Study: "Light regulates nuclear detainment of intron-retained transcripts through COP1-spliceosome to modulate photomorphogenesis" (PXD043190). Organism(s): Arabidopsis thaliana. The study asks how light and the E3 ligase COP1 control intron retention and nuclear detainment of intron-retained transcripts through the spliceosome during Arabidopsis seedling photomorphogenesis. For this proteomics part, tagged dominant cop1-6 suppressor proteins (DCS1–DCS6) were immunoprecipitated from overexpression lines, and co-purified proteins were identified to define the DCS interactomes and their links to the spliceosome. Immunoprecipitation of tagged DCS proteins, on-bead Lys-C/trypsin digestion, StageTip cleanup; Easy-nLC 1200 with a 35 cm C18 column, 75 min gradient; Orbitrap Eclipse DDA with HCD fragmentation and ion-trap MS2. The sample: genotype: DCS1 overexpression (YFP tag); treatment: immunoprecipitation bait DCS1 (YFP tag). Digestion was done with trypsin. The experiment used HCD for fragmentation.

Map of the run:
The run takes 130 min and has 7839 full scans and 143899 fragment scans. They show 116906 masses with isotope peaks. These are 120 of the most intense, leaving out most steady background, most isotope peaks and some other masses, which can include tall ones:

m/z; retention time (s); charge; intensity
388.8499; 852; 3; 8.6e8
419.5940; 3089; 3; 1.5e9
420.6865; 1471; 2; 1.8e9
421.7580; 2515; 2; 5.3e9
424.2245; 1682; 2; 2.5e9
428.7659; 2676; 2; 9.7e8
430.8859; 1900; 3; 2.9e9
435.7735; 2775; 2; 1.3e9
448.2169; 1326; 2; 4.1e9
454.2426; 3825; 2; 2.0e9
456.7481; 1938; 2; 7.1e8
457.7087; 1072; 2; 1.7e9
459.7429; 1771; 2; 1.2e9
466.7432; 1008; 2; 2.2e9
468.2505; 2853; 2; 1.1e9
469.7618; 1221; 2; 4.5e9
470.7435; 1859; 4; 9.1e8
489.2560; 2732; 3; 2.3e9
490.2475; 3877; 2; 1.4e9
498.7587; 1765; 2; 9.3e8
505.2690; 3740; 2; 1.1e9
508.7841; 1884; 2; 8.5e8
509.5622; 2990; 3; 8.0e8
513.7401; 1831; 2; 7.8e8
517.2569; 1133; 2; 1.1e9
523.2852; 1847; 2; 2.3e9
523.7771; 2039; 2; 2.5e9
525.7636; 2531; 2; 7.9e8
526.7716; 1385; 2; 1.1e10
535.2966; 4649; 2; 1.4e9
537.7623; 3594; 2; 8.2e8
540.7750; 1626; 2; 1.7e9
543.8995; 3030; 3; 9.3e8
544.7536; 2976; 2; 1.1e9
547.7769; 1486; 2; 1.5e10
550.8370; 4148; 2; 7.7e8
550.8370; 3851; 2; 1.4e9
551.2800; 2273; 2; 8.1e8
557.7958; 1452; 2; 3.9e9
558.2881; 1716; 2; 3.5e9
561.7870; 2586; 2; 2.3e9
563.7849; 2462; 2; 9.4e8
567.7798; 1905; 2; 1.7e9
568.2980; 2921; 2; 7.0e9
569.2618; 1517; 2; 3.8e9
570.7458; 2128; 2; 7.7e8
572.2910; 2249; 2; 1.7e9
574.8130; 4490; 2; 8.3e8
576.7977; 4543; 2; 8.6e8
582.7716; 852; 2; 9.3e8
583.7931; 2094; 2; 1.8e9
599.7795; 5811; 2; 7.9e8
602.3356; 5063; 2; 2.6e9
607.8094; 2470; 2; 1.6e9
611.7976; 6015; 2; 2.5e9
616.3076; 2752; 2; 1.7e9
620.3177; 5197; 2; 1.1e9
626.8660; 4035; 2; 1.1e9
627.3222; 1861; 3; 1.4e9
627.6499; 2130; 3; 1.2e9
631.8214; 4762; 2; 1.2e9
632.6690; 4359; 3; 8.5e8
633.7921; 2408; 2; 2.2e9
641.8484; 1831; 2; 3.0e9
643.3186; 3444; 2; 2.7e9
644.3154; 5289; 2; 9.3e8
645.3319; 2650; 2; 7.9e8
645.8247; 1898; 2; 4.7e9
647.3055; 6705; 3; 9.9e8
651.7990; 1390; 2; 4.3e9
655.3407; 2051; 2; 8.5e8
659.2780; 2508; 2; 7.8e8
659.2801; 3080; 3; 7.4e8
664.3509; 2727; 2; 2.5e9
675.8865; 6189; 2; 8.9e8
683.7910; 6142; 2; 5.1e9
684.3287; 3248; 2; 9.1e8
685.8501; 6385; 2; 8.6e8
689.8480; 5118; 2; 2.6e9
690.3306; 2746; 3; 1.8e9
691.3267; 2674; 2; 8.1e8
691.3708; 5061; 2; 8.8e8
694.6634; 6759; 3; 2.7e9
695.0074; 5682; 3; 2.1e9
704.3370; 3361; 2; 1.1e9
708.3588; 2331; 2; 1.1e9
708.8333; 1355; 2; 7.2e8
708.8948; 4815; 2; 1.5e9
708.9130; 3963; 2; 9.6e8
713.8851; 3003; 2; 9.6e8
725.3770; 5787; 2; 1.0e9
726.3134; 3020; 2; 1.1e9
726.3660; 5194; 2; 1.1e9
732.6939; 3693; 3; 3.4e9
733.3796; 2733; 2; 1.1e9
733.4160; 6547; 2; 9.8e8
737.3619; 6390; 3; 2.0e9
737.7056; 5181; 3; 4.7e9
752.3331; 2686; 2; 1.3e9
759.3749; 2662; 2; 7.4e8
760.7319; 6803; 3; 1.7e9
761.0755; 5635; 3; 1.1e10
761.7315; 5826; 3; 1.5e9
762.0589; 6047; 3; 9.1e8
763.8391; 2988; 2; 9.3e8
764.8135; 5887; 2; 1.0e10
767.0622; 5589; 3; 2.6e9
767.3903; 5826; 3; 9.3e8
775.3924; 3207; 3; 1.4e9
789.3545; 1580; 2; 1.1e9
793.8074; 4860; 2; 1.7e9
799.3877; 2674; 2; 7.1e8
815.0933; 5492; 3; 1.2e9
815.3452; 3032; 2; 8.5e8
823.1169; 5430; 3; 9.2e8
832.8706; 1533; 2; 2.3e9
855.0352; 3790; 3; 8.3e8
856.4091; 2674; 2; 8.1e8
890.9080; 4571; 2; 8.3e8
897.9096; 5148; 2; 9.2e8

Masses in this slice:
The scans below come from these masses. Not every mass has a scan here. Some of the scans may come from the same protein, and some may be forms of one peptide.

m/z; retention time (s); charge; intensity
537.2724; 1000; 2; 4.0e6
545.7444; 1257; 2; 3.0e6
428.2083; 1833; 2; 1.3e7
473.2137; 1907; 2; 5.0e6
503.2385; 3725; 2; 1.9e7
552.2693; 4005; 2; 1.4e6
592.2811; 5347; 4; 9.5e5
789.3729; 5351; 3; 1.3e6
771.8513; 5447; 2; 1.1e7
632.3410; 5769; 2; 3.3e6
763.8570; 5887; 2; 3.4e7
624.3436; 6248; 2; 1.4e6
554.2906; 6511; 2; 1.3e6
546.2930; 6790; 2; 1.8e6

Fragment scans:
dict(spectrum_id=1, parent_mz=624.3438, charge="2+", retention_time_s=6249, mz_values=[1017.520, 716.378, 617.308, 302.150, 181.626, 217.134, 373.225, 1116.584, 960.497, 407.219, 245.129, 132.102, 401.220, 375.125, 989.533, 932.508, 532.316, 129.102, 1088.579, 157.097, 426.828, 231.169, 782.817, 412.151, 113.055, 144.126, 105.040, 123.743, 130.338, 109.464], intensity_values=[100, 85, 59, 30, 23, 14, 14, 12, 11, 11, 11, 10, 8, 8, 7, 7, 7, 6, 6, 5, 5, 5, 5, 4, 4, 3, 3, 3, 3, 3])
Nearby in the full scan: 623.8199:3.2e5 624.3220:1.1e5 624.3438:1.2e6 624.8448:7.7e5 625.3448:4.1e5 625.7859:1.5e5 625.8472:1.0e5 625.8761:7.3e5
Plausible peptides: {"RLMTDVPFGVL": "99%"}
From: Asparagine synthetase [glutamine-hydrolyzing] 2 (ASN2, Q9LV77) (or a close relative)
Marked peaks: internal GV-28 (129.10), y1 (132.10), internal GV (157.10), internal PF-28 (217.13), y2 (231.17), internal PF (245.13), internal PFG (302.15), internal VPFG (401.22), b7(2+) (407.22), y5 (532.32), b5 (617.31), b6 (716.38), a8 (932.51), b8 (960.50), b9 (1017.52), b10 (1116.58)

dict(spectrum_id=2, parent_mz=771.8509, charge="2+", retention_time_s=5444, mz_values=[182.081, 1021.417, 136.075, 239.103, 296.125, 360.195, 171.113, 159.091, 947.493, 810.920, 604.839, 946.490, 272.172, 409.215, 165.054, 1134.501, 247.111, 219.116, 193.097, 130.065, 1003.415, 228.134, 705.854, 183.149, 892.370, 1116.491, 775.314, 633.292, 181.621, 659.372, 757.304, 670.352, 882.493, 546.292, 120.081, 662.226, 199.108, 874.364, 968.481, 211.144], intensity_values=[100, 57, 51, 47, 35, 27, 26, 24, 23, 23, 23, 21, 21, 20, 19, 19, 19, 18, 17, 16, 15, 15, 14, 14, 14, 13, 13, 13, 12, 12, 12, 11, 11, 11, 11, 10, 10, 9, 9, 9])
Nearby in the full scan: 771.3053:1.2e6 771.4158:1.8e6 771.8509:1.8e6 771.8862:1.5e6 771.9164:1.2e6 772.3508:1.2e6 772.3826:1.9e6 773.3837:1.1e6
Plausible peptides: {"M(ox)VLSGEGSDEILGGY": "99%"}
From: Asparagine synthetase [glutamine-hydrolyzing] 2 (ASN2, Q9LV77)
Marked peaks: immonium Y (136.08), internal LG (171.11), y1 (182.08), a2 (219.12), internal LGG (228.13), y2 (239.10), b2 (247.11), y3 (296.13), b3 (360.20), b6 (633.29), b9-18 (874.36), b9 (892.37), b10-18 (1003.42), b10 (1021.42), b11-18 (1116.49), b11 (1134.50)

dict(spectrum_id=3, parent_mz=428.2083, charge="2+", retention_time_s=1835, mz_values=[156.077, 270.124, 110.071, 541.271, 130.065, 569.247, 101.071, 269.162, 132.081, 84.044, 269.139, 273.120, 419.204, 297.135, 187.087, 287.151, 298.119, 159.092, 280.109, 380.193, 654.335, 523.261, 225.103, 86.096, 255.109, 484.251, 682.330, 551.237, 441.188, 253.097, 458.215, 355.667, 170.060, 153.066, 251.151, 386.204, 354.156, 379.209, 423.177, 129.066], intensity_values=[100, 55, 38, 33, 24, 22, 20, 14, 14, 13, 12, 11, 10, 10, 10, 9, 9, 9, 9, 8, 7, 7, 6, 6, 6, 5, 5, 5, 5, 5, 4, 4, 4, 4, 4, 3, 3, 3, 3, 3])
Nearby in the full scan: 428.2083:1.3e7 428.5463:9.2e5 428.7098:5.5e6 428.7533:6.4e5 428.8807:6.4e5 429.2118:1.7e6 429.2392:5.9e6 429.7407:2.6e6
Plausible peptides: {"QWGSQLH": "99%"}
From: Asparagine synthetase [glutamine-hydrolyzing] 2 (ASN2, Q9LV77)
Marked peaks: immonium Q-17 (84.04), immonium L/I (86.10), a1 (101.07), immonium H (110.07), y1 (156.08), immonium W (159.09), y2-18 (251.15), internal GSQ-18 (255.11), y2 (269.16), internal GSQ (273.12), a2 (287.15), b2-18 (297.14), b2-17 (298.12), b3-18 (354.16), y6-17(2+) (355.67), y3-18 (379.21), y3-17 (380.19), internal GSQL (386.20), prec-18(2+) (419.20), b4-18 (441.19), y4 (484.25), y5-18 (523.26), y5 (541.27), b5-18 (569.25), b6-18 (682.33)

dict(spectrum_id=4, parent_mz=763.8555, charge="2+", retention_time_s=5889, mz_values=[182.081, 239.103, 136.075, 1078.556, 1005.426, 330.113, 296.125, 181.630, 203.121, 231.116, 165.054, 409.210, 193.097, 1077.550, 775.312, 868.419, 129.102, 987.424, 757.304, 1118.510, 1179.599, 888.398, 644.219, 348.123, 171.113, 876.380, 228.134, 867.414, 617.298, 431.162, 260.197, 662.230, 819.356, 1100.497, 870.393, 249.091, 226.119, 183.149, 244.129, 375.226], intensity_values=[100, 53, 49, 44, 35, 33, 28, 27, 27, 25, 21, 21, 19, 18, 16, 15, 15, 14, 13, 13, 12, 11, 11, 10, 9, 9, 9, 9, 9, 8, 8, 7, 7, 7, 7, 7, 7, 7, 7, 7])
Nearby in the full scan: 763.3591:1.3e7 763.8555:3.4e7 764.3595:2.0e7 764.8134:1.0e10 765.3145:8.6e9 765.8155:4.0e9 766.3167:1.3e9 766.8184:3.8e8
Against scan 2, the neutral mass is about 15.99 Da lighter. Shared peaks include scan 2's y1, y2 and y3. Shifted by that mass: that scan's b2 to 231.12, b6 to 617.30, b9 to 876.38, b10 to 1005.43, b11 to 1118.51.
Plausible peptides: {"MVLSGEGSDEILGGY": "99%"}
From: Asparagine synthetase [glutamine-hydrolyzing] 2 (ASN2, Q9LV77)
Marked peaks: immonium Y (136.08), internal LG (171.11), y1 (182.08), a2 (203.12), internal LGG (228.13), b2 (231.12), y2 (239.10), y3 (296.13), y4 (409.21), b6 (617.30), b9 (876.38), b10-18 (987.42), b10 (1005.43), b11-18 (1100.50), b11 (1118.51)

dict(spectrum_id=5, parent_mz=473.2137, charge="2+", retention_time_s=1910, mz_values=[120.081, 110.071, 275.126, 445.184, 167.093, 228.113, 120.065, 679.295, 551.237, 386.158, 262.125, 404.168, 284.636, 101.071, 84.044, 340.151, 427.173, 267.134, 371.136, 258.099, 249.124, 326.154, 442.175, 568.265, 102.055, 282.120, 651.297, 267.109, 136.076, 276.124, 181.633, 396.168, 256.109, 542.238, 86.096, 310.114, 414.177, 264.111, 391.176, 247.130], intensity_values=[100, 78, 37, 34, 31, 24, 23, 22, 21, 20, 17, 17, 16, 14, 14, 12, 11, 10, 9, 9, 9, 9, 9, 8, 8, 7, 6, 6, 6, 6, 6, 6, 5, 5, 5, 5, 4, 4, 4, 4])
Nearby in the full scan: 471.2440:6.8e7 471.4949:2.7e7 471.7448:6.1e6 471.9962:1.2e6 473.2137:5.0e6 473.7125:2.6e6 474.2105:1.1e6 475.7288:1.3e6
Plausible peptides: {"HHEFQFT": "95%"}
From: Asparagine synthetase [glutamine-hydrolyzing] 2 (ASN2, Q9LV77)
Marked peaks: immonium E-18 (84.04), immonium Q (101.07), y1-18 (102.06), immonium H (110.07), y1 (120.07), immonium F (120.08), a2 (247.13), y2-18 (249.12), internal HE (267.11), y2 (267.13), b2 (275.13), b4(2+) (276.12), b5(2+) (340.15), b3-18 (386.16), y6-17(2+) (396.17), b3 (404.17), internal HEF (414.18), internal HEFQ (542.24), b4 (551.24), a5 (651.30), b5 (679.30)

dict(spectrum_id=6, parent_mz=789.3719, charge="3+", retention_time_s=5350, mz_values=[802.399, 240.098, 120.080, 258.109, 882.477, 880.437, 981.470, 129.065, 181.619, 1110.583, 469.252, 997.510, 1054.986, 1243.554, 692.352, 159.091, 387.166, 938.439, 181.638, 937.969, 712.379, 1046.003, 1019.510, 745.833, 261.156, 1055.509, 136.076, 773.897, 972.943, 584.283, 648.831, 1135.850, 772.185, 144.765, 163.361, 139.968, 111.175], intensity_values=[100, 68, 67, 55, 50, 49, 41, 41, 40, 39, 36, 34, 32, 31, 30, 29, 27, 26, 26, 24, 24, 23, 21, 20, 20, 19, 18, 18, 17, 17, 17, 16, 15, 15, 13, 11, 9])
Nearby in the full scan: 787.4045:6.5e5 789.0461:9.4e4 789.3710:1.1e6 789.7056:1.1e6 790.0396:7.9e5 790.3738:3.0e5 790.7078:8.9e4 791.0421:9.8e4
Plausible peptides: {"EQFSDGVGYSWIDGLKDHANK": "99%"}
From: Asparagine synthetase [glutamine-hydrolyzing] 2 (ASN2, Q9LV77) (or a close relative)
Marked peaks: immonium F (120.08), immonium Y (136.08), immonium W (159.09), b2-18 (240.10), b2 (258.11), y2 (261.16), b3-18 (387.17), y4 (469.25), y5 (584.28), y11(2+) (648.83), y12(2+) (692.35), y6 (712.38), y13(2+) (773.90), y14(2+) (802.40), y16(2+) (880.44), y8 (882.48), y17(2+) (937.97), y18-17(2+) (972.94), y18(2+) (981.47), y9 (997.51), y19-18(2+) (1046.00), y19(2+) (1054.99), y10 (1110.58)

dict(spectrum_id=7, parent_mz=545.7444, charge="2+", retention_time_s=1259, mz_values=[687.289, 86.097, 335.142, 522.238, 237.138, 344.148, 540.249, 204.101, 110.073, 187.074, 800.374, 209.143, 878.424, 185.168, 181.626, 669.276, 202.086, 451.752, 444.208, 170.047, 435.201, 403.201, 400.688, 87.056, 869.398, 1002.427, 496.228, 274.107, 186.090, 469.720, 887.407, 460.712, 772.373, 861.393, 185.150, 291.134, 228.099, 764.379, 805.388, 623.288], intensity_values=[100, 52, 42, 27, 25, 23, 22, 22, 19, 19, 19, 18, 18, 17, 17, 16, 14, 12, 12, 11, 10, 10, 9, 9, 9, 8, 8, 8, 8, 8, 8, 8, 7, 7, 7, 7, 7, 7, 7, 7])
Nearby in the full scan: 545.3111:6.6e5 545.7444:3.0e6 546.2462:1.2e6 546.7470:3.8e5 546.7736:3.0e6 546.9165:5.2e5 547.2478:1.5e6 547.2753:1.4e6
Plausible peptides: {"HVSDTM(ox)LSNA": "99%"}
From: Asparagine synthetase [glutamine-hydrolyzing] 2 (ASN2, Q9LV77)
Marked peaks: immonium L/I (86.10), immonium N (87.06), immonium H (110.07), y2-18 (186.09), y2-17 (187.07), internal SN (202.09), y2 (204.10), a2 (209.14), b2 (237.14), y3-17 (274.11), y3 (291.13), b6-18(2+) (335.14), b6(2+) (344.15), b7(2+) (400.69), b8-18(2+) (435.20), b8(2+) (444.21), b5-18 (522.24), b5 (540.25), b6-64 (623.29), b6-18 (669.28), b6 (687.29), a7 (772.37), b7 (800.37), b8-18 (869.40), b8 (887.41)

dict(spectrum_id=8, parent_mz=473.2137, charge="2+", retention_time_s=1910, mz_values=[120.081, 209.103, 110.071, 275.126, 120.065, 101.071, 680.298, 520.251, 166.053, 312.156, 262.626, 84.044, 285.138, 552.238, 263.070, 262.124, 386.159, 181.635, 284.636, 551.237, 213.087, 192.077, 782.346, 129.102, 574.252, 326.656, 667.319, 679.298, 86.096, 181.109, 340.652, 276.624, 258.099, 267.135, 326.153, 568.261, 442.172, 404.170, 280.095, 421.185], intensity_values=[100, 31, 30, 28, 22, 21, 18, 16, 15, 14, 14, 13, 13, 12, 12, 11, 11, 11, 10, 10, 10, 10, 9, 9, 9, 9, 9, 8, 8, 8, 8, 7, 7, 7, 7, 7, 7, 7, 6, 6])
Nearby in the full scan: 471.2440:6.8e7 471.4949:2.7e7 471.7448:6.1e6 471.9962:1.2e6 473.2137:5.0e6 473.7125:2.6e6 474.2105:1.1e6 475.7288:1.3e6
The same precursor as scan 5 and at about the same time. Shared peaks include that scan's b2, b3, b4, b5, y1 and y2.
Plausible peptides: {"HHEFQFT": "98%"}
From: Asparagine synthetase [glutamine-hydrolyzing] 2 (ASN2, Q9LV77)
Marked peaks: immonium E-18 (84.04), immonium Q (101.07), immonium H (110.07), y1 (120.07), immonium F (120.08), y2 (267.14), b2 (275.13), b3-18 (386.16), b3 (404.17), b4 (551.24), b5 (679.30)

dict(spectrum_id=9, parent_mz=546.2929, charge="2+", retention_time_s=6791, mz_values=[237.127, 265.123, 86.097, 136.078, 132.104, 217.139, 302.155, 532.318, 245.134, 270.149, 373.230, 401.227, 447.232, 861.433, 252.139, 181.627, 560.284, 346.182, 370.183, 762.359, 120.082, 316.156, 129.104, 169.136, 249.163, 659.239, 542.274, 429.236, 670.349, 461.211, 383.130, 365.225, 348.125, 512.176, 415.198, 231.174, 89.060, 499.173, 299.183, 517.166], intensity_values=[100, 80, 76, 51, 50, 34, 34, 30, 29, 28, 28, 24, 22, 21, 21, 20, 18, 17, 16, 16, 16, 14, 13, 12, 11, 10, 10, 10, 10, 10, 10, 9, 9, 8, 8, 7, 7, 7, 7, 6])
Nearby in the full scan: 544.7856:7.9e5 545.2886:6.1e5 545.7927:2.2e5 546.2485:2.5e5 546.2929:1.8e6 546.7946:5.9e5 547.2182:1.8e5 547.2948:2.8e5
Against scan 1, the neutral mass is about 156.10 Da lighter. Recurring here: scan 1's y1, y2 and y5. Shifted by that mass: scan 1's b5 to 461.21 (b4 here), b6 to 560.28 (b5 here), b9 to 861.43 (b8 here).
Plausible peptides: {"LMTDVPFGVL": "99%"}
From: Asparagine synthetase [glutamine-hydrolyzing] 2 (ASN2, Q9LV77) (or a close relative)
Marked peaks: immonium L/I (86.10), immonium F (120.08), y1 (132.10), a2 (217.14), y2 (231.17), b2 (245.13), internal PFG (302.16), internal TDV (316.16), b3 (346.18), internal MTD (348.13), b4 (461.21), y5 (532.32), b5-18 (542.27), b5 (560.28), b8 (861.43)

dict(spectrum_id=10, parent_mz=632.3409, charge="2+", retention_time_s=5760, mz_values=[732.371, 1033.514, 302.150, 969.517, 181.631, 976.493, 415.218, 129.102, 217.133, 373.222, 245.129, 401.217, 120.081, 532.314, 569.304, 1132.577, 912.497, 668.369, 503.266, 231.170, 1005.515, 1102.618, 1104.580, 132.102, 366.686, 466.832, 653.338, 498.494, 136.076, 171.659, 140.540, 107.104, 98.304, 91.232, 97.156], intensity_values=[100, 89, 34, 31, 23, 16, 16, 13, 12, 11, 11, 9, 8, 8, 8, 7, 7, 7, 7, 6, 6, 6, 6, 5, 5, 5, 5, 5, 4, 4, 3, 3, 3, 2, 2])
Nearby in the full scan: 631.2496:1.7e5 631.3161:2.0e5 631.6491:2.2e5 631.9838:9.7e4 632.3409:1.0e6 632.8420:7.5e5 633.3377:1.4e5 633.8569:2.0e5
Compared with scan 1, this peptide measures about 15.99 Da heavier. Recurring here: scan 1's y1, y2 and y5. Shifted by that mass, divided by the ion's charge: that scan's b6 to 732.37, b7(2+) to 415.22, b8 to 976.49, b9 to 1033.51, b10 to 1132.58.
Plausible peptides: {"RLM(ox)TDVPFGVL": "99%"}
From: Asparagine synthetase [glutamine-hydrolyzing] 2 (ASN2, Q9LV77) (or a close relative)
Marked peaks: immonium F (120.08), y1 (132.10), internal PF-28 (217.13), y2 (231.17), internal PF (245.13), internal PFG (302.15), b6(2+) (366.69), internal VPFG (401.22), b7(2+) (415.22), y5 (532.31), b5-64 (569.30), b6-64 (668.37), b6 (732.37), b8-64 (912.50), b9-64 (969.52), b8 (976.49), a9 (1005.52), b9 (1033.51), a10 (1104.58), b10 (1132.58)

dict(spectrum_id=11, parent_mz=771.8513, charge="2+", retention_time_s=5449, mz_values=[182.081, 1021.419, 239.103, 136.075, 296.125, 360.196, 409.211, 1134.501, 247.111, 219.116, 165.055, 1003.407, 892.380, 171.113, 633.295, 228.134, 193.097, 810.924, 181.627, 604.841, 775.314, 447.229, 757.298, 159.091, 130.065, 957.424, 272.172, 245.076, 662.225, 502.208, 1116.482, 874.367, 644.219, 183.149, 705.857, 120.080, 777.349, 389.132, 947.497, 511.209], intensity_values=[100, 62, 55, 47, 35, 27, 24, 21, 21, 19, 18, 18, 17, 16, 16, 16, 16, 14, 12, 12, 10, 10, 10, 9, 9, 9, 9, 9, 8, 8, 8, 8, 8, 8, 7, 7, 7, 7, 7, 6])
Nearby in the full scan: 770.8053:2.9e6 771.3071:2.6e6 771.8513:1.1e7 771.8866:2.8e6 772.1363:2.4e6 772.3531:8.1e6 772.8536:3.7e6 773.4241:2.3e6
The same precursor as scan 2 and at about the same time. Recurring here: that scan's b3, b6, b9, b10, b11, y1, y2 and y3.
Plausible peptides: {"M(ox)VLSGEGSDEILGGY": "99%"}
From: Asparagine synthetase [glutamine-hydrolyzing] 2 (ASN2, Q9LV77)
Marked peaks: immonium Y (136.08), internal LG (171.11), y1 (182.08), a2 (219.12), internal LGG (228.13), y2 (239.10), internal DE (245.08), b2 (247.11), y3 (296.13), b3 (360.20), internal EGSD (389.13), y4 (409.21), b4 (447.23), b6 (633.30), b8 (777.35), b9-18 (874.37), b9 (892.38), b10-64 (957.42), b10-18 (1003.41), b10 (1021.42), b11-18 (1116.48), b11 (1134.50)

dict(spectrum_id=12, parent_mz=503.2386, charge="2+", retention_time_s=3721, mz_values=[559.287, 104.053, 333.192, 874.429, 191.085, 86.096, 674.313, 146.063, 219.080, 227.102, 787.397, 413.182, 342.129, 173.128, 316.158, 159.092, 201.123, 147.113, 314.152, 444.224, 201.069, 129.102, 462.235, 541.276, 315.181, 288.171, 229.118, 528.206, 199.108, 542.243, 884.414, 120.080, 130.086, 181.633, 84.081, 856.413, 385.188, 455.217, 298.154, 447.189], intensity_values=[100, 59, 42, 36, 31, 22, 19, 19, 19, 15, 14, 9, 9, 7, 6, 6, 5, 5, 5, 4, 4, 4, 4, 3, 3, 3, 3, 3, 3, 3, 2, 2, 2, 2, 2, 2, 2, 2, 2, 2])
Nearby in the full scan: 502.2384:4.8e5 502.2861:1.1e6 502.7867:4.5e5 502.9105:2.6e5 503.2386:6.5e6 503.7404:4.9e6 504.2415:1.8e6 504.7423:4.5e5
Plausible peptides: {"MSIDPEWK": "99%"}
From: Asparagine synthetase [glutamine-hydrolyzing] 2 (ASN2, Q9LV77) (or a close relative)
Marked peaks: immonium K-17 (84.08), immonium L/I (86.10), immonium M (104.05), y1-18 (129.10), y1-17 (130.09), y1 (147.11), immonium W (159.09), internal SI-28 (173.13), a2 (191.09), internal PE-28 (199.11), b2-18 (201.07), internal SI (201.12), b2 (219.08), internal PE (227.10), internal ID (229.12), b3-18 (314.15), y2-18 (315.18), y2 (333.19), internal DPE (342.13), internal PEW (413.18), y3-18 (444.22), b4 (447.19), internal IDPE (455.22), y3 (462.24), internal DPEW (528.21), y4-18 (541.28), y4 (559.29), y5 (674.31), y6 (787.40), y7-18 (856.41), y7 (874.43)

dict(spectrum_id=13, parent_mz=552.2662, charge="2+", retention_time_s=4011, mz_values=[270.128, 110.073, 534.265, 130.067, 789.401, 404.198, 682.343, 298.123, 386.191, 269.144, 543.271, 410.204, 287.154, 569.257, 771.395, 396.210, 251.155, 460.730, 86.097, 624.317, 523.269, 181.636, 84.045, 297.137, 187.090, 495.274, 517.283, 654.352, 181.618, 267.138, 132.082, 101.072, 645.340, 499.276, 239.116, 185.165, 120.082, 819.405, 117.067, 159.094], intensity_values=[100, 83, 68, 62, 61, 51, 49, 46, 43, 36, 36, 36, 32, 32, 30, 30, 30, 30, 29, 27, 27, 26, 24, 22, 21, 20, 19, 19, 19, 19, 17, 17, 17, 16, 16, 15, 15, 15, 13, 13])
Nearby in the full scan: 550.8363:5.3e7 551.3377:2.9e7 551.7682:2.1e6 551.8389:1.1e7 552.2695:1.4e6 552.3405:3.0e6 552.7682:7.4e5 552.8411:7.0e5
Compared with scan 3, the neutral mass is about 248.12 Da heavier. Shifted by that mass: that scan's y1 to 404.20 (y3 here), y2 to 517.28 (y4 here), y5 to 789.40 (y7 here).
Plausible peptides: {"QWGSQLHTF": "99%"}
From: Asparagine synthetase [glutamine-hydrolyzing] 2 (ASN2, Q9LV77)
Marked peaks: immonium Q-17 (84.05), immonium L/I (86.10), a1 (101.07), immonium H (110.07), immonium F (120.08), immonium W (159.09), internal HT (239.12), internal LH (251.16), y2 (267.14), a2 (287.15), b2-18 (297.14), b2-17 (298.12), y3-18 (386.19), y3 (404.20), b7-18(2+) (410.20), b8-18(2+) (460.73), y4-18 (499.28), y4 (517.28), prec-18(2+) (543.27), b5-18 (569.26), y5 (645.34), b6-18 (682.34), y7-18 (771.40), y7 (789.40), b7-18 (819.41)

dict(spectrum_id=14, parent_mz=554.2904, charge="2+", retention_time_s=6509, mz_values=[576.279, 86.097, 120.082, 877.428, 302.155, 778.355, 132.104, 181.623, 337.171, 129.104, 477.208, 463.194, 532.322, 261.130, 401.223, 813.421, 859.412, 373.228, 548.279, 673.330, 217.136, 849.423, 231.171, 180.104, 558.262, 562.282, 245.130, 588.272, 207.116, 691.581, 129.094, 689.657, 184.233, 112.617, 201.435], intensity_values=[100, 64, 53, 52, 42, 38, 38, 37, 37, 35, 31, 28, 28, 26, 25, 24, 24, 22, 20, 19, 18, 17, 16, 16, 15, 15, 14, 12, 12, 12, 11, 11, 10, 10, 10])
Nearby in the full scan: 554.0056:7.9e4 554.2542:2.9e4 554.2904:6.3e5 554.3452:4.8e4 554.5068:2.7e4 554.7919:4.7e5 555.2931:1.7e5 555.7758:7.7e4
Compared with scan 9, the neutral mass is about 15.99 Da heavier. The peaks in common include scan 9's y1, y2 and y5. Shifted by that mass: that scan's b2 to 261.13, b4 to 477.21, b5 to 576.28, b8 to 877.43.
Plausible peptides: {"LM(ox)TDVPFGVL": "99%"}
From: Asparagine synthetase [glutamine-hydrolyzing] 2 (ASN2, Q9LV77) (or a close relative)
Marked peaks: immonium L/I (86.10), immonium F (120.08), y1 (132.10), internal PF-28 (217.14), y2 (231.17), internal PF (245.13), b2 (261.13), internal PFG (302.16), internal VPFG (401.22), internal M(ox)TDV (463.19), b4 (477.21), y5 (532.32), a5 (548.28), b5-18 (558.26), b5 (576.28), b6 (673.33), b8-64 (813.42), a8 (849.42), b8-18 (859.41), b8 (877.43)

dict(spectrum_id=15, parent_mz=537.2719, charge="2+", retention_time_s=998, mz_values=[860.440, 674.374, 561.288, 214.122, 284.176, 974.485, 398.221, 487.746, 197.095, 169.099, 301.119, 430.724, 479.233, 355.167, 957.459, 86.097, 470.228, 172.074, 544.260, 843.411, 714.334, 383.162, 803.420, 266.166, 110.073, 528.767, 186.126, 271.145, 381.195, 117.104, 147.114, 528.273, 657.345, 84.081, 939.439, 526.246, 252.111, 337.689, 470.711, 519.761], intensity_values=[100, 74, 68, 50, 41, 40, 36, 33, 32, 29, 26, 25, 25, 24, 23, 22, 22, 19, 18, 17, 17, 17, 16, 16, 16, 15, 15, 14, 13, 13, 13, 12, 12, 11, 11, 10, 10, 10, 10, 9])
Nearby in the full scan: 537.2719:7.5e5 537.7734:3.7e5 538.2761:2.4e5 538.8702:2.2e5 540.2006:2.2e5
Plausible peptides: {"VNGEIYNHK": "99%"}
From: Asparagine synthetase [glutamine-hydrolyzing] 2 (ASN2, Q9LV77) (or a close relative)
Marked peaks: immonium K-17 (84.08), immonium L/I (86.10), immonium H (110.07), y1 (147.11), internal NG (172.07), a2 (186.13), b2-17 (197.10), b2 (214.12), internal NH (252.11), y2-18 (266.17), b3 (271.15), y2 (284.18), internal NGE (301.12), y5(2+) (337.69), y3-17 (381.20), b4-17 (383.16), y3 (398.22), y7(2+) (430.72), y8-17(2+) (479.23), y8(2+) (487.75), prec-18(2+) (528.27), prec-17(2+) (528.77), y4-17 (544.26), y4 (561.29), y5-17 (657.35), y5 (674.37), y6 (803.42), y7-17 (843.41), y7 (860.44), y8-17 (957.46), y8 (974.49)

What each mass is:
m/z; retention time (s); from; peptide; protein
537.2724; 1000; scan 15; VNGEIYNHK; ASN2 (or a close relative)
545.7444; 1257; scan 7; HVSDTM(ox)LSNA; ASN2
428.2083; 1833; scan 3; QWGSQLH; ASN2
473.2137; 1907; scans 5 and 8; HHEFQFT; ASN2
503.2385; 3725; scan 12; MSIDPEWK; ASN2 (or a close relative)
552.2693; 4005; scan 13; QWGSQLHTF; ASN2
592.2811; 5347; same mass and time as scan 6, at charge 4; EQFSDGVGYSWIDGLKDHANK; ASN2 (or a close relative)
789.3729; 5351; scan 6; EQFSDGVGYSWIDGLKDHANK; ASN2 (or a close relative)
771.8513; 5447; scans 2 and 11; M(ox)VLSGEGSDEILGGY; ASN2
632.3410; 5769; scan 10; RLM(ox)TDVPFGVL; ASN2 (or a close relative)
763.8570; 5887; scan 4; MVLSGEGSDEILGGY; ASN2
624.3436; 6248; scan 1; RLMTDVPFGVL; ASN2 (or a close relative)
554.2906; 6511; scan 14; LM(ox)TDVPFGVL; ASN2 (or a close relative)
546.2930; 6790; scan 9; LMTDVPFGVL; ASN2 (or a close relative)

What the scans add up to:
- Scans 1, 2, 3, 4, 5, 6, 7, 8, 9, 10, 11, 12, 13, 14 and 15: 10 peptides of Asparagine synthetase [glutamine-hydrolyzing] 2 (ASN2, Q9LV77). These scans cover residues 74-82, 221-231, 257-265, 289-295, 338-352, 408-415 and 451-481 of its 578 residues. 5 of the peptides could also come from a close relative.